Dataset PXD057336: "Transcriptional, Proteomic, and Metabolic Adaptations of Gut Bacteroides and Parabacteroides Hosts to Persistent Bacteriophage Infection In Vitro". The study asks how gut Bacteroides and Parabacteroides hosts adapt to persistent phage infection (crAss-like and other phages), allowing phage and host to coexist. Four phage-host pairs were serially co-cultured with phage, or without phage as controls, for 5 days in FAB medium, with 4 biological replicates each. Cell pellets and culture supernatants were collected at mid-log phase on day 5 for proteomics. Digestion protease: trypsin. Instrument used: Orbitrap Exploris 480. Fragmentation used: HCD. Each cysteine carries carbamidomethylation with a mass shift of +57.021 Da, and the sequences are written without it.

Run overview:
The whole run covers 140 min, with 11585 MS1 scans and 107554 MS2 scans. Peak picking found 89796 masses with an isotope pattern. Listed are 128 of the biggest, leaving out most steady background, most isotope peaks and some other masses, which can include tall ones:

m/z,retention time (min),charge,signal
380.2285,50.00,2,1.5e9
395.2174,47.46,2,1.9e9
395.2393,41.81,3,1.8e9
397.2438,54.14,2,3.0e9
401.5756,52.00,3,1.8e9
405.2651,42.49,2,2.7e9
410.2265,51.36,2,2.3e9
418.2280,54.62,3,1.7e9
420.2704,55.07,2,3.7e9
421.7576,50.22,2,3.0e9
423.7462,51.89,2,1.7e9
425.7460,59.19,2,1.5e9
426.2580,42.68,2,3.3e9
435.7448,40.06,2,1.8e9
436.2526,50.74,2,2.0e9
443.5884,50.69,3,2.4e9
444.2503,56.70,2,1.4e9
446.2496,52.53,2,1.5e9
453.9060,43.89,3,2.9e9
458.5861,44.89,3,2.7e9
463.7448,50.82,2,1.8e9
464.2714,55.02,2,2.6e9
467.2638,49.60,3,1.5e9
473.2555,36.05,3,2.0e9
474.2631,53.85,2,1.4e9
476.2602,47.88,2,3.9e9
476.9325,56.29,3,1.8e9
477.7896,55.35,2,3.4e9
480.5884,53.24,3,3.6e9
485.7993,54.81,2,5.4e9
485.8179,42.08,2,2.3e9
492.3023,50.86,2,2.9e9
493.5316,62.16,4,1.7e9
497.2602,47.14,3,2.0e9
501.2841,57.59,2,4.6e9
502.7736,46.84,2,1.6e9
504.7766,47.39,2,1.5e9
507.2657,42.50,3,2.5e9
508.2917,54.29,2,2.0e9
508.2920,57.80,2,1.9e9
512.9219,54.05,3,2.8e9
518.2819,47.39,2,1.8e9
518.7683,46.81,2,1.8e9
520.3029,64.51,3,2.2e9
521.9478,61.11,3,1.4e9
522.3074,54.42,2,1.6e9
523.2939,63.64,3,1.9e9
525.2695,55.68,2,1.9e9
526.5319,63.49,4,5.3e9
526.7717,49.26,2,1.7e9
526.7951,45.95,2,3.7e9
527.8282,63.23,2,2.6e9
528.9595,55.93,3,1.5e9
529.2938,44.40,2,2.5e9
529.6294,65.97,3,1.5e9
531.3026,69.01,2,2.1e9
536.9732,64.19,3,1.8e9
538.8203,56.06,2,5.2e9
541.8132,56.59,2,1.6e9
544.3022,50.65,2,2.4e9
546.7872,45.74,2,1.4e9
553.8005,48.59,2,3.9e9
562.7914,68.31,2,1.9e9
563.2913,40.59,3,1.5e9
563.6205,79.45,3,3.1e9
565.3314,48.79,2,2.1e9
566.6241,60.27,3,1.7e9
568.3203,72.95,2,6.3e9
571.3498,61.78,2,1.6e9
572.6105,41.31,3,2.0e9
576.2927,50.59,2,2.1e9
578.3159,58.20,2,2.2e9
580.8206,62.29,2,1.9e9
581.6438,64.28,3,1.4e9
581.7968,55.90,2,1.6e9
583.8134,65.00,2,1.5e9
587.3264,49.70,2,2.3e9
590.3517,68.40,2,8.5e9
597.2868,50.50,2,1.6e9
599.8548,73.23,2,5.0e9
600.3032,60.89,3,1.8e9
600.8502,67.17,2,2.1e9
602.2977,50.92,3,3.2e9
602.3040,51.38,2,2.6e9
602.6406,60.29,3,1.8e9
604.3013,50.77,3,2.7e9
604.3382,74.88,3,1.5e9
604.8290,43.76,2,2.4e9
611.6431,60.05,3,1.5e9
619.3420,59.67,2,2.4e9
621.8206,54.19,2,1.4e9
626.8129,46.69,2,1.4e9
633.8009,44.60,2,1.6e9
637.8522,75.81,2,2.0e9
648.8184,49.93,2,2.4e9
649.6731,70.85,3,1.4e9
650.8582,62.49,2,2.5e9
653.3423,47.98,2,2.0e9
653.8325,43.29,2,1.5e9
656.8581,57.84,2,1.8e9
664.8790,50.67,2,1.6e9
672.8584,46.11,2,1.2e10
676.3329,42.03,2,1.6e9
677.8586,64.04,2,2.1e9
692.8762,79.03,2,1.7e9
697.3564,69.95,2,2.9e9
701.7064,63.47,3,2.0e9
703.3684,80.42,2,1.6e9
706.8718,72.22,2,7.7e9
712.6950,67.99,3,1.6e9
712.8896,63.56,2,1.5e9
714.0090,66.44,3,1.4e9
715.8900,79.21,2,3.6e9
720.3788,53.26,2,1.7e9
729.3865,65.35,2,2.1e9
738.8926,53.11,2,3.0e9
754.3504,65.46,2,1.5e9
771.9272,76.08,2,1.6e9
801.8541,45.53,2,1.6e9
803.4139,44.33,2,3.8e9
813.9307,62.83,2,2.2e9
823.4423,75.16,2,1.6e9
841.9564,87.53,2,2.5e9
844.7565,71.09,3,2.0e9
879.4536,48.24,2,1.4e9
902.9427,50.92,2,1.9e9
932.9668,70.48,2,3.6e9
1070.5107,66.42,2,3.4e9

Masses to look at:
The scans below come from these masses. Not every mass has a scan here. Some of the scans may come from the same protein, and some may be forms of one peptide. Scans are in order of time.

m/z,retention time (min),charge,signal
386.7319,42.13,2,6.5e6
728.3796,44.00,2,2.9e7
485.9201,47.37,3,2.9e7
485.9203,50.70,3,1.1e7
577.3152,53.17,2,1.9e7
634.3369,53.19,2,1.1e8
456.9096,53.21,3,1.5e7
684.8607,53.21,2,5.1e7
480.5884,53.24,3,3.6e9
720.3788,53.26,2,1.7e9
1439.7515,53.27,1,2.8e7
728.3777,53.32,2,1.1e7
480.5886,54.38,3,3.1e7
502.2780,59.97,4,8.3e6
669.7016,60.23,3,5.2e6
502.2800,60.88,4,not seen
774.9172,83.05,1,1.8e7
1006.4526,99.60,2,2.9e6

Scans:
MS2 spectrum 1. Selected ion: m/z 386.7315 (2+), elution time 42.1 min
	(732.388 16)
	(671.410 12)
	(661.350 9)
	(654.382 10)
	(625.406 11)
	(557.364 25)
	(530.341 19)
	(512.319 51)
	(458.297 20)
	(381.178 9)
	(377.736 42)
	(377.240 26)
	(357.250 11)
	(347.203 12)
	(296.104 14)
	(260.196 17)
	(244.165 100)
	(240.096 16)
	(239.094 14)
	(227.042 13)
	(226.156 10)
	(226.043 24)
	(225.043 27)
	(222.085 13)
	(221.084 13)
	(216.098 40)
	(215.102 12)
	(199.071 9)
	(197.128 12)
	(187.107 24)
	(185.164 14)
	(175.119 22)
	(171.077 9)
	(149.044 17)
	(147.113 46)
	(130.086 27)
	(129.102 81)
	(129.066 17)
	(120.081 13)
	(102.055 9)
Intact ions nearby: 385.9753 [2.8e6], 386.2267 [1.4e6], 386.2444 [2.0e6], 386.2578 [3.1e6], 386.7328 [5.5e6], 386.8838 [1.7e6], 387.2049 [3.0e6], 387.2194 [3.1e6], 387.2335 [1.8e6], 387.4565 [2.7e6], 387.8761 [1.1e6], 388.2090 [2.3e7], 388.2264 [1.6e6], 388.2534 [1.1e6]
Annotated peaks:
- y_1-H2O+, 129.102
- y_1-NH3+, 130.086
- y_1+, 147.113
- b_2-NH3+, 199.071
- b_2+, 216.098
- y_2-H2O+, 226.156
- y_2+, 244.165
- y_3+, 357.250
- y_4+, 458.297
- y_5+, 557.364
- y_6-NH3+, 654.382
- y_6+, 671.410
Match: TNVTIPK (confidence 99%)
From: DUF4988 domain-containing protein (DWX27_08200, A0A412P9Z9, Bacteroides intestinalis)

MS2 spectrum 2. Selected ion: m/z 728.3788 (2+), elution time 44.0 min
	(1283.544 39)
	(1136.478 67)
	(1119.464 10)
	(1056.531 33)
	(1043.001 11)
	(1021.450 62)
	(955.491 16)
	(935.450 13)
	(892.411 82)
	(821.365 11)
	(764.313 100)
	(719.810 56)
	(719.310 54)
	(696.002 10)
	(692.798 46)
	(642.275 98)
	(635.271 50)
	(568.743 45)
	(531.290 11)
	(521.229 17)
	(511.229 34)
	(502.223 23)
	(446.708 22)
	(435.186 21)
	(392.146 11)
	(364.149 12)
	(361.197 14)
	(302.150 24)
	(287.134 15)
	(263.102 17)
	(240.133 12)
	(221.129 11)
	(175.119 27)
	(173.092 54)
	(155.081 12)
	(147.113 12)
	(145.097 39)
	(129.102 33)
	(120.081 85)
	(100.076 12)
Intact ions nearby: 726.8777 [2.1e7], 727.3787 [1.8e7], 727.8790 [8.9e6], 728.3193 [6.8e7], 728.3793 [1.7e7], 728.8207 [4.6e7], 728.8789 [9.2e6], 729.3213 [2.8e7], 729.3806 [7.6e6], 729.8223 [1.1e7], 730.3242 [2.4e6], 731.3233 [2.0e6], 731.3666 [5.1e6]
Annotated peaks:
- y_1-H2O+, 129.102
- a_2+, 145.097
- y_1+, 147.113
- b_2-H2O+, 155.081
- b_2+, 173.092
- b_3+, 287.134
- y_4-H2O+, 531.290
- y_7+, 955.491
- y_8+, 1056.531
Match: ATNLTYDKW(+15.99)TVK (confidence 35%)
From: DUF4988 domain-containing protein (DWX27_08200, A0A412P9Z9, Bacteroides intestinalis), if the peptide is right

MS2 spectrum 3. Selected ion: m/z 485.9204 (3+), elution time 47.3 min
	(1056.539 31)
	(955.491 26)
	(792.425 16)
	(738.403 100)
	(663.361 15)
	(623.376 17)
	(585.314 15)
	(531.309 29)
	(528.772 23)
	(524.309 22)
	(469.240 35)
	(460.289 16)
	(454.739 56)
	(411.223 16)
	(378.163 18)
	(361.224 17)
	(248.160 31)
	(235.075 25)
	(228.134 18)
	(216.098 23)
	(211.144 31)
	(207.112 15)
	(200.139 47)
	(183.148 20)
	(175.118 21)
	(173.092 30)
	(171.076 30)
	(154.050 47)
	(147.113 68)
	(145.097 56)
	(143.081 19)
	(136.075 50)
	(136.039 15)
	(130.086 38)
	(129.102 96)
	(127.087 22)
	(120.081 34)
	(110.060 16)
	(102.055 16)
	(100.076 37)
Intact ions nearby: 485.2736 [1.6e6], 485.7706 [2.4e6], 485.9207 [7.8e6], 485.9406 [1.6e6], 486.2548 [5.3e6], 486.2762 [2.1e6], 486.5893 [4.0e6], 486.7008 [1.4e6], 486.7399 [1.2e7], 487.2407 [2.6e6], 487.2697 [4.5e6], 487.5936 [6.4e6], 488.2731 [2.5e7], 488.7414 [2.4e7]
Annotated peaks:
- y_1-H2O+, 129.102
- y_1-NH3+, 130.086
- immonium Y, 136.075
- a_2+, 145.097
- y_1+, 147.113
- b_2+, 173.092
- y_7-H2O++, 469.240
- y_8++, 528.772
- y_9++, 585.314
- y_6+, 792.425
- y_7+, 955.491
- y_8+, 1056.539
Match: ATNLTYDKW(+15.99)TVK (confidence 70%)
From: DUF4988 domain-containing protein (DWX27_08200, A0A412P9Z9, Bacteroides intestinalis), if the peptide is right

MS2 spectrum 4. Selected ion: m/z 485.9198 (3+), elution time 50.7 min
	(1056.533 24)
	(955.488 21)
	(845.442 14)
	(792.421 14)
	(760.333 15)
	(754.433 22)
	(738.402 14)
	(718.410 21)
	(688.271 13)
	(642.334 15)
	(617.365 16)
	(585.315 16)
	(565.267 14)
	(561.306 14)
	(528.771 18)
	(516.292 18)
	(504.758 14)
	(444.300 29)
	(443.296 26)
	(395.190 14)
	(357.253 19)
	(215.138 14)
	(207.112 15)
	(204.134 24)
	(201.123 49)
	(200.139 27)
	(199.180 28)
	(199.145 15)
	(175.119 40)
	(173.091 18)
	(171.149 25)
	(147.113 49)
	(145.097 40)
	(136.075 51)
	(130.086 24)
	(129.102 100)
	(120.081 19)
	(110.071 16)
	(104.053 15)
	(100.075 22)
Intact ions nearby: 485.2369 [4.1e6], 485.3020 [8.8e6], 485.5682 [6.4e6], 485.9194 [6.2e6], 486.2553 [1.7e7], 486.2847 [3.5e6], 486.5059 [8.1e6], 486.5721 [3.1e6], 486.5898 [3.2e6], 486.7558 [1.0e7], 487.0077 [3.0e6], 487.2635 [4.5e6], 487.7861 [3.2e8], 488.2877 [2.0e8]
Annotated peaks:
- y_1-H2O+, 129.102
- y_1-NH3+, 130.086
- immonium Y, 136.075
- a_2+, 145.097
- y_1+, 147.113
- b_2+, 173.091
- y_8++, 528.771
- y_9++, 585.315
- y_10++, 642.334
- y_6+, 792.421
- y_7+, 955.488
- y_8+, 1056.533
Match: ATNLTYDKW(+15.99)TVK (confidence 70%)
From: DUF4988 domain-containing protein (DWX27_08200, A0A412P9Z9, Bacteroides intestinalis), if the peptide is right

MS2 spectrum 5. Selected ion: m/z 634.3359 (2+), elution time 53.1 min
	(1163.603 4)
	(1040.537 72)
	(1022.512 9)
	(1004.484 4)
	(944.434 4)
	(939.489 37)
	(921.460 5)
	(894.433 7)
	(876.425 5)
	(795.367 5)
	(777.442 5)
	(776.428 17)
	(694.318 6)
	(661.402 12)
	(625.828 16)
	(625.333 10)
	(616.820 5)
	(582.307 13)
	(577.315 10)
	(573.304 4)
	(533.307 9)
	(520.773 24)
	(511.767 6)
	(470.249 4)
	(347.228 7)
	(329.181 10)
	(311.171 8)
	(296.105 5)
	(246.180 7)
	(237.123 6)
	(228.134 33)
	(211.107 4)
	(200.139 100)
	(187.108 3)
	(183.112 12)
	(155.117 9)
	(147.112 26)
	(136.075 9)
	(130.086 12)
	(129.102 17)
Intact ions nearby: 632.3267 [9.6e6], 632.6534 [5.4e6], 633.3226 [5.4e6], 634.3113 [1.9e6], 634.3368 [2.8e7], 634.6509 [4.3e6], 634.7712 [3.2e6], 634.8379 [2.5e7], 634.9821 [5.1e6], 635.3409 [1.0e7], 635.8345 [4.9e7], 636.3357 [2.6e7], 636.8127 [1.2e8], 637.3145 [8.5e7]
Annotated peaks:
- y_1-H2O+, 129.102
- y_1-NH3+, 130.086
- immonium Y, 136.075
- y_1+, 147.112
- a_2+, 200.139
- b_2-NH3+, 211.107
- b_2+, 228.134
- y_2+, 246.180
- b_3-H2O+, 311.171
- b_3+, 329.181
- y_3+, 347.228
- y_7++, 470.249
- y_8-H2O++, 511.767
- y_8++, 520.773
- y_4+, 533.307
- y_9++, 577.315
- p-H2O++, 625.333
- p-NH3++, 625.828
- y_5+, 661.402
- y_6+, 776.428
- y_7+, 939.489
- b_8-H2O+, 1004.484
- y_8+, 1040.537
Match: NLTYDKWTVK (confidence 99%)
From: DUF4988 domain-containing protein (DWX27_08200, A0A412P9Z9, Bacteroides intestinalis)

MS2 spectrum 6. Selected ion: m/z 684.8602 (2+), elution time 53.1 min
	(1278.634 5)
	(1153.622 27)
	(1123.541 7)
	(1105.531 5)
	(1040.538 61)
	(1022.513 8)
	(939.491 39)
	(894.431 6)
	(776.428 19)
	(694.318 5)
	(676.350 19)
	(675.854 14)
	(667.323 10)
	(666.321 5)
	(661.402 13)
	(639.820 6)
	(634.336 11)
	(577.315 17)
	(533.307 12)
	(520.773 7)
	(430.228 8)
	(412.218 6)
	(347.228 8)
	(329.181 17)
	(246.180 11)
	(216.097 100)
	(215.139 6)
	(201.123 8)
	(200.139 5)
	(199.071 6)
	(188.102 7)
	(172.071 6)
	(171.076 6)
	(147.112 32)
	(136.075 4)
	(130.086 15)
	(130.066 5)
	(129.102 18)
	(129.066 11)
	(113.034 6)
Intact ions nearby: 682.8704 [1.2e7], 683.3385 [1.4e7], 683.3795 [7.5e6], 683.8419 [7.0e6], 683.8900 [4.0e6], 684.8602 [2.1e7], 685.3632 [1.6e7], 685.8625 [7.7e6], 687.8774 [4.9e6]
Against scan 5, this peptide measures about 101.05 Da heavier. The two peak together, so the shorter may have broken off the longer in the ion source. Recurring here: that scan's y_3+, y_4+, y_5+, y_6+, y_7+, y_8+, y_8++ and y_9++. Moved by the same mass: that scan's b_2+ to 329.181 (b_3+ here), b_3+ to 430.228 (b_4+ here).
Annotated peaks:
- y_1-H2O+, 129.102
- y_1-NH3+, 130.086
- immonium Y, 136.075
- y_1+, 147.112
- a_2+, 188.102
- b_2-NH3+, 199.071
- int TV, 201.123
- int LT, 215.139
- b_2+, 216.097
- y_2+, 246.180
- b_3+, 329.181
- y_3+, 347.228
- b_4-H2O+, 412.218
- b_4+, 430.228
- y_8++, 520.773
- y_4+, 533.307
- y_9++, 577.315
- y_10++, 634.336
- y_5+, 661.402
- p-H2O++, 675.854
- p-NH3++, 676.350
- y_6+, 776.428
- y_7+, 939.491
- y_8+, 1040.538
- b_9-H2O+, 1105.531
- b_9+, 1123.541
- y_9+, 1153.622
Match: TNLTYDKWTVK (confidence 99%)
From: DUF4988 domain-containing protein (DWX27_08200, A0A412P9Z9, Bacteroides intestinalis)

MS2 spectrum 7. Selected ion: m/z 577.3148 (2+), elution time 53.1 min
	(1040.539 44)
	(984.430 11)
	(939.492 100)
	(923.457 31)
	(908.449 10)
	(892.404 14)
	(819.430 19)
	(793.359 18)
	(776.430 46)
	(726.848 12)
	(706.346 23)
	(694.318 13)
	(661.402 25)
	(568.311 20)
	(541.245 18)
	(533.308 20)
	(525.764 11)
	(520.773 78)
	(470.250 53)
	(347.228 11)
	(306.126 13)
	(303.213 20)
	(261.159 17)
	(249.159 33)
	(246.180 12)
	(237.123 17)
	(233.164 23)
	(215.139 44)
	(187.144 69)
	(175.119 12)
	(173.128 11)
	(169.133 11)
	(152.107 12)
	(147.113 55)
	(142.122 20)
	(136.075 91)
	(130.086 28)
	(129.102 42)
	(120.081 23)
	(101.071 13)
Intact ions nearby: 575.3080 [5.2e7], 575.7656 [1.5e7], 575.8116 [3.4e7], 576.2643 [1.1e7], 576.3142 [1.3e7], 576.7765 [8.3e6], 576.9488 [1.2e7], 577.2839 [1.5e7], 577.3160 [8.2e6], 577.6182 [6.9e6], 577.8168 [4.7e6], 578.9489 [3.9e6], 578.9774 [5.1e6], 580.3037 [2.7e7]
Against scan 5, the neutral mass is about 114.04 Da lighter. The two peak together, so the shorter may have broken off the longer in the ion source. The peaks in common include that scan's y_3+, y_4+, y_5+, y_6+, y_7+, y_7++, y_8+ and y_8++. Moved by the same mass: that scan's b_3+ to 215.139 (b_2+ here).
Annotated peaks:
- y_1-H2O+, 129.102
- y_1-NH3+, 130.086
- immonium Y, 136.075
- y_1+, 147.113
- a_2+, 187.144
- b_2+, 215.139
- y_2+, 246.180
- y_3+, 347.228
- y_7++, 470.250
- y_8++, 520.773
- y_4+, 533.308
- p-H2O++, 568.311
- y_5+, 661.402
- y_6+, 776.430
- b_7+, 908.449
- y_7+, 939.492
- y_8+, 1040.539
Match: LTYDKWTVK (confidence 99%)
From: DUF4988 domain-containing protein (DWX27_08200, A0A412P9Z9, Bacteroides intestinalis)

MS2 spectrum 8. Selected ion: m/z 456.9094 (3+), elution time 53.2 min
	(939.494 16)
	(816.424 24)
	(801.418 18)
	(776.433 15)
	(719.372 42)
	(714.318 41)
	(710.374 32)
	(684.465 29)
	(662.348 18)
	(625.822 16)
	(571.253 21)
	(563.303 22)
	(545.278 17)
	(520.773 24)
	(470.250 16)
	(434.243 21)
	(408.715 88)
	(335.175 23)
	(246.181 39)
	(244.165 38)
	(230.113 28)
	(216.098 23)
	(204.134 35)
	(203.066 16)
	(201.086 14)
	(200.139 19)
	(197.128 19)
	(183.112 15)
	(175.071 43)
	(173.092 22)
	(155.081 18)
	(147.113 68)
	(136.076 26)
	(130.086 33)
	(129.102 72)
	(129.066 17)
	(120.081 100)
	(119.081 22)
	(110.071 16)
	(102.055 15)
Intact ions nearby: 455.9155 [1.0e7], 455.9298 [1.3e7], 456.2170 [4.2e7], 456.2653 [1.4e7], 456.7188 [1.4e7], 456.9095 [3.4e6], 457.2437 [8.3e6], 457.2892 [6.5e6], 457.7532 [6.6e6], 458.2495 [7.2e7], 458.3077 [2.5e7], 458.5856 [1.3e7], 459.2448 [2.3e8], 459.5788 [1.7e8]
Same neutral mass as scan 6, in a different charge state and at about the same time. Shared peaks include scan 6's b_2+, y_1+, y_2+, y_6+, y_7+ and y_8++.
Annotated peaks:
- y_1-H2O+, 129.102
- y_1-NH3+, 130.086
- immonium Y, 136.076
- y_1+, 147.113
- b_2+, 216.098
- y_2+, 246.181
- y_7++, 470.250
- y_8++, 520.773
- y_10-NH3++, 625.822
- y_6+, 776.433
- y_7+, 939.494
Match: TNLTYDKWTVK (confidence 99%)
From: DUF4988 domain-containing protein (DWX27_08200, A0A412P9Z9, Bacteroides intestinalis)

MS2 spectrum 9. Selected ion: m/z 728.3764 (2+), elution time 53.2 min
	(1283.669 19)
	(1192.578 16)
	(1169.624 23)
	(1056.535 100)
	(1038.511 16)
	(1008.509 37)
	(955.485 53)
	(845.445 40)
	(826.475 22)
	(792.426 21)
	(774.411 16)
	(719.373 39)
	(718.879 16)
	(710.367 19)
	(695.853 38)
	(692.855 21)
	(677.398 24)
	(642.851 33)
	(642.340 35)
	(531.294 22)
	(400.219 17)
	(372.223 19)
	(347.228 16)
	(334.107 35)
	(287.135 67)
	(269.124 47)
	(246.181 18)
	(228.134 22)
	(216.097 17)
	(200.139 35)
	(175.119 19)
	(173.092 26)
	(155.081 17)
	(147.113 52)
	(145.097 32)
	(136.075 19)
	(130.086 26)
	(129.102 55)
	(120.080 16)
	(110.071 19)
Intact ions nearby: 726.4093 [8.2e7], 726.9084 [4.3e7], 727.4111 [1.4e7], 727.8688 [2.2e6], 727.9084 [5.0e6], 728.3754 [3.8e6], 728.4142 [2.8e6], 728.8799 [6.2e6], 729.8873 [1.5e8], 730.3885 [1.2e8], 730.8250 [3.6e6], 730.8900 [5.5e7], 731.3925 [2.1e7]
Against scan 6, this peptide measures about 87.03 Da heavier. The peaks in common include scan 6's y_1+, y_2+ and y_3+.
Annotated peaks:
- y_1-H2O+, 129.102
- y_1-NH3+, 130.086
- immonium Y, 136.075
- a_2+, 145.097
- y_1+, 147.113
- b_2-H2O+, 155.081
- b_2+, 173.092
- int NL-CO, 200.139
- int TN, 216.097
- int NL, 228.134
- y_2+, 246.181
- b_3-H2O+, 269.124
- b_3+, 287.135
- y_3+, 347.228
- a_4+, 372.223
- b_4+, 400.219
- y_4-H2O+, 531.294
- y_10++, 642.340
- y_5+, 677.398
- y_11++, 692.855
- p-H2O++, 719.373
- y_6-H2O+, 774.411
- y_6+, 792.426
- y_7+, 955.485
- y_8+, 1056.535
- y_9+, 1169.624
- y_10+, 1283.669
Match: ATNLTYDKW(+15.99)TVK (confidence 75%)
From: DUF4988 domain-containing protein (DWX27_08200, A0A412P9Z9, Bacteroides intestinalis), if the peptide is right

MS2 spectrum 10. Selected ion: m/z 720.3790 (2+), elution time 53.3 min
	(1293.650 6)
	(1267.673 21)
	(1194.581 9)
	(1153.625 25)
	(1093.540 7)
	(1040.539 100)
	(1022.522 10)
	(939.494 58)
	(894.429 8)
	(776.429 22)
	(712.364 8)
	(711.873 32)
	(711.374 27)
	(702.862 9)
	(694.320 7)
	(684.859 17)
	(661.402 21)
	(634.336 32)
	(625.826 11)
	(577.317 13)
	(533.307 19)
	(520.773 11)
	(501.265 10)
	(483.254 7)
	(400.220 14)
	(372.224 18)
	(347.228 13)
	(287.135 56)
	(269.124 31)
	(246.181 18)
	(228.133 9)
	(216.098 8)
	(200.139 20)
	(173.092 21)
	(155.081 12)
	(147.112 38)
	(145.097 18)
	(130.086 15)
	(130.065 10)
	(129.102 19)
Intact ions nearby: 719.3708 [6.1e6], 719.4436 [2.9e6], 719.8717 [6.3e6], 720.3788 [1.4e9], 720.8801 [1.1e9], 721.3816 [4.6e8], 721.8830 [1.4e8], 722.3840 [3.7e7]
Relative to scan 8, this peptide measures about 71.04 Da heavier. Shared peaks include that scan's y_1+, y_2+, y_6+, y_7+ and y_8++. Moved by the same mass: that scan's b_2+ to 287.135 (b_3+ here).
Annotated peaks:
- y_1-H2O+, 129.102
- y_1-NH3+, 130.086
- a_2+, 145.097
- y_1+, 147.112
- b_2-H2O+, 155.081
- b_2+, 173.092
- int NL-CO, 200.139
- int TN, 216.098
- int NL, 228.133
- y_2+, 246.181
- b_3-H2O+, 269.124
- b_3+, 287.135
- y_3+, 347.228
- a_4+, 372.224
- b_4+, 400.220
- b_5-H2O+, 483.254
- b_5+, 501.265
- y_8++, 520.773
- y_4+, 533.307
- y_9++, 577.317
- y_10-NH3++, 625.826
- y_10++, 634.336
- y_5+, 661.402
- y_11++, 684.859
- p-H2O++, 711.374
- p-NH3++, 711.873
- y_6+, 776.429
- y_7+, 939.494
- y_8-H2O+, 1022.522
- y_8+, 1040.539
- b_9+, 1093.540
- y_9+, 1153.625
- b_10+, 1194.581
- y_10+, 1267.673
- b_11+, 1293.650
Match: ATNLTYDKWTVK (confidence 99%)
From: DUF4988 domain-containing protein (DWX27_08200, A0A412P9Z9, Bacteroides intestinalis)

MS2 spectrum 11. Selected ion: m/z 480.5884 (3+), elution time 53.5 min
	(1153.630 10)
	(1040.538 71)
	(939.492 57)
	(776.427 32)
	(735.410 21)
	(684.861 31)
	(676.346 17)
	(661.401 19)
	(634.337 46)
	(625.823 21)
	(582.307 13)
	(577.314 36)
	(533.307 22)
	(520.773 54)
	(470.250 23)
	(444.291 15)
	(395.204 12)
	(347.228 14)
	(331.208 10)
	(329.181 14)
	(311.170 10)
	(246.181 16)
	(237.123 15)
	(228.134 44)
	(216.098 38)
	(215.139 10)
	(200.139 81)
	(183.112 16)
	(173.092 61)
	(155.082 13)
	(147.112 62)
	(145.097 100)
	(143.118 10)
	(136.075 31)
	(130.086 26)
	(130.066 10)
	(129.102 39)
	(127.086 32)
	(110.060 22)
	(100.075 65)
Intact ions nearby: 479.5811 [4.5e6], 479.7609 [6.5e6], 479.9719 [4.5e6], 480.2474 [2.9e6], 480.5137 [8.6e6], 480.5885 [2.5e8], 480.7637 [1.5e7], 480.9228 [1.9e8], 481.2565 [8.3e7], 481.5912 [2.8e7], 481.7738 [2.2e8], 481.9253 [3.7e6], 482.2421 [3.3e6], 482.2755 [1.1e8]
The same neutral mass as scan 10, in a different charge state and at about the same time. The peaks in common include that scan's y_6+, y_7+, y_8+, y_8++, y_9+, y_9++, y_10++ and y_11++.
Annotated peaks:
- y_1-H2O+, 129.102
- y_1-NH3+, 130.086
- immonium Y, 136.075
- a_2+, 145.097
- y_1+, 147.112
- b_2-H2O+, 155.082
- b_2+, 173.092
- int NL-CO, 200.139
- int LT, 215.139
- int TN, 216.098
- int NL, 228.134
- y_2+, 246.181
- int TNL-H2O, 311.170
- int TNL, 329.181
- y_5++, 331.208
- y_3+, 347.228
- y_7++, 470.250
- y_8++, 520.773
- y_4+, 533.307
- y_9++, 577.314
- y_10-NH3++, 625.823
- y_10++, 634.337
- y_5+, 661.401
- y_11-NH3++, 676.346
- y_11++, 684.861
- y_6+, 776.427
- y_7+, 939.492
- y_8+, 1040.538
- y_9+, 1153.630
Match: ATNLTYDKWTVK (confidence 99%)
From: DUF4988 domain-containing protein (DWX27_08200, A0A412P9Z9, Bacteroides intestinalis)

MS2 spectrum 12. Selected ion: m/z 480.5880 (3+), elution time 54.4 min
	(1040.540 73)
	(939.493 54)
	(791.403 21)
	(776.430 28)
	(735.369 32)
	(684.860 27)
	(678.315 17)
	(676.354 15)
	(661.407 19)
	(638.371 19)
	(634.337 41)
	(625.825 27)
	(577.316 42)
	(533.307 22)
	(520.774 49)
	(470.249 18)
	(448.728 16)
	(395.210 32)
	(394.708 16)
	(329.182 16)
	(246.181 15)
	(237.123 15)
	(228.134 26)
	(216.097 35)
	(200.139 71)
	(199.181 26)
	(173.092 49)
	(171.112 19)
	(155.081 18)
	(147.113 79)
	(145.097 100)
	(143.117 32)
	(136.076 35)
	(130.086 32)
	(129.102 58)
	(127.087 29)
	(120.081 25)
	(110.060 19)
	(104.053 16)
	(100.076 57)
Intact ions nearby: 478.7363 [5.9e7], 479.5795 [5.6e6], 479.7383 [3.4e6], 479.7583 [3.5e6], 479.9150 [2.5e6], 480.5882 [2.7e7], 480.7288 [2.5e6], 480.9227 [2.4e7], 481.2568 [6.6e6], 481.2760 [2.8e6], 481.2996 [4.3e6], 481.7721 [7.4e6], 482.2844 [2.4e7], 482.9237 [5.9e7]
The same precursor as scan 11. The peaks in common include that scan's y_6+, y_7+, y_7++, y_8+, y_8++, y_9++, y_10++ and y_11++.
Annotated peaks:
- y_1-H2O+, 129.102
- y_1-NH3+, 130.086
- immonium Y, 136.076
- a_2+, 145.097
- y_1+, 147.113
- b_2-H2O+, 155.081
- b_2+, 173.092
- int NL-CO, 200.139
- int TN, 216.097
- int NL, 228.134
- y_2+, 246.181
- int TNL, 329.182
- y_7++, 470.249
- y_8++, 520.774
- y_4+, 533.307
- y_9++, 577.316
- y_10-NH3++, 625.825
- y_10++, 634.337
- y_5+, 661.407
- y_11-NH3++, 676.354
- y_11++, 684.860
- y_6+, 776.430
- y_7+, 939.493
- y_8+, 1040.540
Match: ATNLTYDKWTVK (confidence 99%)
From: DUF4988 domain-containing protein (DWX27_08200, A0A412P9Z9, Bacteroides intestinalis)

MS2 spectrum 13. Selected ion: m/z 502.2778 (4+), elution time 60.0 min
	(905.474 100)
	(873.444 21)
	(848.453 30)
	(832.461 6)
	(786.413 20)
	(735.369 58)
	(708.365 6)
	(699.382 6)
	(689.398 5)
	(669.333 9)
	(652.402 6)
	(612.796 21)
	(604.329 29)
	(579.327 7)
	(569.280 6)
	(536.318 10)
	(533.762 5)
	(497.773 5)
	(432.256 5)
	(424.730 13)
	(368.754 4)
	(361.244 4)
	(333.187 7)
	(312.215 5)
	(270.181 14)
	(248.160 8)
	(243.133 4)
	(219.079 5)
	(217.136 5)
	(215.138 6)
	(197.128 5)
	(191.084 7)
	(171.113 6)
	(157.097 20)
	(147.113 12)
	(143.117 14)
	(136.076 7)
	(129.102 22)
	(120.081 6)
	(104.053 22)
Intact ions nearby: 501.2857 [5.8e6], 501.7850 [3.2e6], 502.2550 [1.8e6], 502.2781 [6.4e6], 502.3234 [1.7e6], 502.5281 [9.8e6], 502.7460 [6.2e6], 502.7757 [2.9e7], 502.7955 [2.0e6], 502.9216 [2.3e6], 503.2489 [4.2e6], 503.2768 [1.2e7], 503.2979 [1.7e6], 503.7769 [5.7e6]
Annotated peaks:
- immonium F, 120.081
- y_3+, 333.187
- y_4+, 432.256
- p-H2O++++, 497.773
- y_9++, 533.762
- y_10++, 569.280
- y_5+, 579.327
- y_11++, 612.796
- b_6-NH3+, 652.402
- y_12++, 669.333
- y_6+, 708.365
Match: QISKLVLSADDKEFVGTR (confidence 90%)
From: DUF4988 domain-containing protein (DWX27_08200, A0A412P9Z9, Bacteroides intestinalis)
Another precursor seems to contribute: VGLMNELTK (2+, m/z 502.78): y_1+ 147.113, b_2+ 157.097, y_2+ 248.160, b_3+ 270.181, y_3+ 361.244, y_5+ 604.329, y_6+ 735.369, y_7+ 848.453, y_8+ 905.474

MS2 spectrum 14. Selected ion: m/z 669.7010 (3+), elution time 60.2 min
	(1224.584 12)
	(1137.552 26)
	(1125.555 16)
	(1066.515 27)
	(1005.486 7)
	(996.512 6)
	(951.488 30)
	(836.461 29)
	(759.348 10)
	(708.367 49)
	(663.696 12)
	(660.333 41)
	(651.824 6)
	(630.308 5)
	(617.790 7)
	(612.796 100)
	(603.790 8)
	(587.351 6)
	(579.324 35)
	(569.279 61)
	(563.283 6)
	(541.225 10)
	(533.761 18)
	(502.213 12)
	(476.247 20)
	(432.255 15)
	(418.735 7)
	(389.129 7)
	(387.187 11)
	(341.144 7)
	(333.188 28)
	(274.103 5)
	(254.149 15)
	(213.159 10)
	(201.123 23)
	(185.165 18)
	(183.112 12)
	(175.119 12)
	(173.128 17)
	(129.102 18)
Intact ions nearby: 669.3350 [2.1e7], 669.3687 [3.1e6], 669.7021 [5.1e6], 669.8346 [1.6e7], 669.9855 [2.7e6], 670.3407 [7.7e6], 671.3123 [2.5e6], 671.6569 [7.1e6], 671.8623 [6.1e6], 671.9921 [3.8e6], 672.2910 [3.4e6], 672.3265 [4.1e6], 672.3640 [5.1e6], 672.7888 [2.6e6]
Annotated peaks:
- int IS-CO, 173.128
- y_1+, 175.119
- int IS-H2O, 183.112
- int LV-CO, 185.165
- int IS, 201.123
- int LV, 213.159
- int SAD, 274.103
- y_3+, 333.188
- int LSAD, 387.187
- int SADD, 389.129
- y_7++, 418.735
- y_4+, 432.255
- y_8++, 476.247
- y_9++, 533.761
- y_10++, 569.279
- y_5+, 579.324
- y_11-H2O++, 603.790
- y_11++, 612.796
- y_12-H2O++, 660.333
- p-NH3+++, 663.696
- y_6+, 708.367
- y_7+, 836.461
- y_8+, 951.488
- y_9+, 1066.515
- y_10+, 1137.552
- y_11+, 1224.584
Match: QISKLVLSADDKEFVGTR picked at isotope +1 (confidence 98%)
From: DUF4988 domain-containing protein (DWX27_08200, A0A412P9Z9, Bacteroides intestinalis)

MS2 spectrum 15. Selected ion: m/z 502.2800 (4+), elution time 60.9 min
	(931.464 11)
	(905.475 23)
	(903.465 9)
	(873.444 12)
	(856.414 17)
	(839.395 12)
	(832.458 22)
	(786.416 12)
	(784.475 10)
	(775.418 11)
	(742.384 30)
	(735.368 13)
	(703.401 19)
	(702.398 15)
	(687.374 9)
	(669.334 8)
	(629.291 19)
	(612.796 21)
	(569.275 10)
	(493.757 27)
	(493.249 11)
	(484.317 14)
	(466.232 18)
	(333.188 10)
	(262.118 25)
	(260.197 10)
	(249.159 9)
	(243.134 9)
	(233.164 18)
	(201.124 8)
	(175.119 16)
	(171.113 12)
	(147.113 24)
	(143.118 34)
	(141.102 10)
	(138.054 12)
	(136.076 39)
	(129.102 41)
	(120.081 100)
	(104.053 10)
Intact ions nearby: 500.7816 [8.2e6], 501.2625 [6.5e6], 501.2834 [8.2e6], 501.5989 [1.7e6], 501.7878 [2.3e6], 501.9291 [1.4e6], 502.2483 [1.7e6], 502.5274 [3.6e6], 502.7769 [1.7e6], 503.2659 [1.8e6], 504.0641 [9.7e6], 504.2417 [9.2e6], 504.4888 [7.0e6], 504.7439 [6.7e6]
The same precursor as scan 13. Recurring here: that scan's y_3+, y_10++, y_11++ and y_12++.
Annotated peaks:
- immonium F, 120.081
- y_1+, 175.119
- y_3+, 333.188
- y_10++, 569.275
- y_11++, 612.796
- y_12++, 669.334
- y_14++, 775.418
Match: QISKLVLSADDKEFVGTR (confidence 90%)
From: DUF4988 domain-containing protein (DWX27_08200, A0A412P9Z9, Bacteroides intestinalis)

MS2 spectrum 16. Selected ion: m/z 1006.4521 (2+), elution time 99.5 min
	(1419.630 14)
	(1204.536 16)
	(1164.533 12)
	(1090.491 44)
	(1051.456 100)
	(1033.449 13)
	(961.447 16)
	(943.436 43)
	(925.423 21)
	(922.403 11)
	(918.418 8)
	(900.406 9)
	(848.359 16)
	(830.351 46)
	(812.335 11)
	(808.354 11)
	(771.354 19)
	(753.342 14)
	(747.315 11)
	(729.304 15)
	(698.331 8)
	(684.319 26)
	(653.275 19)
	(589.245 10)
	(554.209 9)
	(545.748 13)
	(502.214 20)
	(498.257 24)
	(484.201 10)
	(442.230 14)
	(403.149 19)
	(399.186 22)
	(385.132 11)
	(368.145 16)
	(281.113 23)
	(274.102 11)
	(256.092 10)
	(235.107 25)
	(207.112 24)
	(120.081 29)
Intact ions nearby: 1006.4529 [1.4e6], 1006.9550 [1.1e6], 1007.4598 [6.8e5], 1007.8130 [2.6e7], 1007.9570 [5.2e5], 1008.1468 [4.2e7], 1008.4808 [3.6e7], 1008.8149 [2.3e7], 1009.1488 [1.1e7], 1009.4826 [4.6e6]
Annotated peaks:
- immonium F, 120.081
- int SF-CO, 207.112
- int SF, 235.107
- b_3-H2O+, 256.092
- b_3+, 274.102
- y_2+, 281.113
- y_3+, 368.145
- b_4-H2O+, 385.132
- int PTAE, 399.186
- b_4+, 403.149
- b_5-H2O+, 484.201
- int PTAEV, 498.257
- b_5+, 502.214
- y_5+, 554.209
- b_6+, 589.245
- y_6+, 653.275
- b_8-H2O+, 729.304
- b_8+, 747.315
- b_9-H2O+, 830.351
- b_9+, 848.359
- b_10-H2O+, 943.436
- b_10+, 961.447
- y_10-H2O+, 1033.449
- y_10+, 1051.456
- y_11+, 1164.533
Match: DGTEVSSATLPTAEVGESFD (confidence 99%)
From: DUF4988 domain-containing protein (DWX27_08200, A0A412P9Z9, Bacteroides intestinalis)

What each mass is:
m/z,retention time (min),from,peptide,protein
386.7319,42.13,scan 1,TNVTIPK,DUF4988 domain-containing protein (A0A412P9Z9)
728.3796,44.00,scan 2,ATNLTYDKW(+15.99)TVK (only a guess),"DUF4988 domain-containing protein (A0A412P9Z9), if the peptide is right"
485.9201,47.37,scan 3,ATNLTYDKW(+15.99)TVK (uncertain),"DUF4988 domain-containing protein (A0A412P9Z9), if the peptide is right"
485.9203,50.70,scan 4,ATNLTYDKW(+15.99)TVK (uncertain),"DUF4988 domain-containing protein (A0A412P9Z9), if the peptide is right"
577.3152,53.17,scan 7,LTYDKWTVK,DUF4988 domain-containing protein (A0A412P9Z9)
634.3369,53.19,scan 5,NLTYDKWTVK,DUF4988 domain-containing protein (A0A412P9Z9)
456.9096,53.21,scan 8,TNLTYDKWTVK,DUF4988 domain-containing protein (A0A412P9Z9)
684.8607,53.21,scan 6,TNLTYDKWTVK,DUF4988 domain-containing protein (A0A412P9Z9)
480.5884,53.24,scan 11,ATNLTYDKWTVK,DUF4988 domain-containing protein (A0A412P9Z9)
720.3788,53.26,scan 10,ATNLTYDKWTVK,DUF4988 domain-containing protein (A0A412P9Z9)
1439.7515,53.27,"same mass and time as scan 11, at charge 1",ATNLTYDKWTVK,DUF4988 domain-containing protein (A0A412P9Z9)
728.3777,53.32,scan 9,ATNLTYDKW(+15.99)TVK (uncertain),"DUF4988 domain-containing protein (A0A412P9Z9), if the peptide is right"
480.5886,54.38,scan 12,ATNLTYDKWTVK,DUF4988 domain-containing protein (A0A412P9Z9)
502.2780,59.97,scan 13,QISKLVLSADDKEFVGTR,DUF4988 domain-containing protein (A0A412P9Z9)
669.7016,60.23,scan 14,QISKLVLSADDKEFVGTR picked at isotope +1,DUF4988 domain-containing protein (A0A412P9Z9)
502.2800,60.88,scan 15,QISKLVLSADDKEFVGTR,DUF4988 domain-containing protein (A0A412P9Z9)
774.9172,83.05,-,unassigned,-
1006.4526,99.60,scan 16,DGTEVSSATLPTAEVGESFD,DUF4988 domain-containing protein (A0A412P9Z9)

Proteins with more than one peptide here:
- Scans 1, 5, 6, 7, 8, 10, 11, 12, 13, 14, 15 and 16: 7 peptides of DUF4988 domain-containing protein (DWX27_08200, A0A412P9Z9, Bacteroides intestinalis). These scans cover residues 105-124, 143-149, 204-215 and 257-274 of its 963 residues. Scans 2, 3, 4 and 9 may belong here too.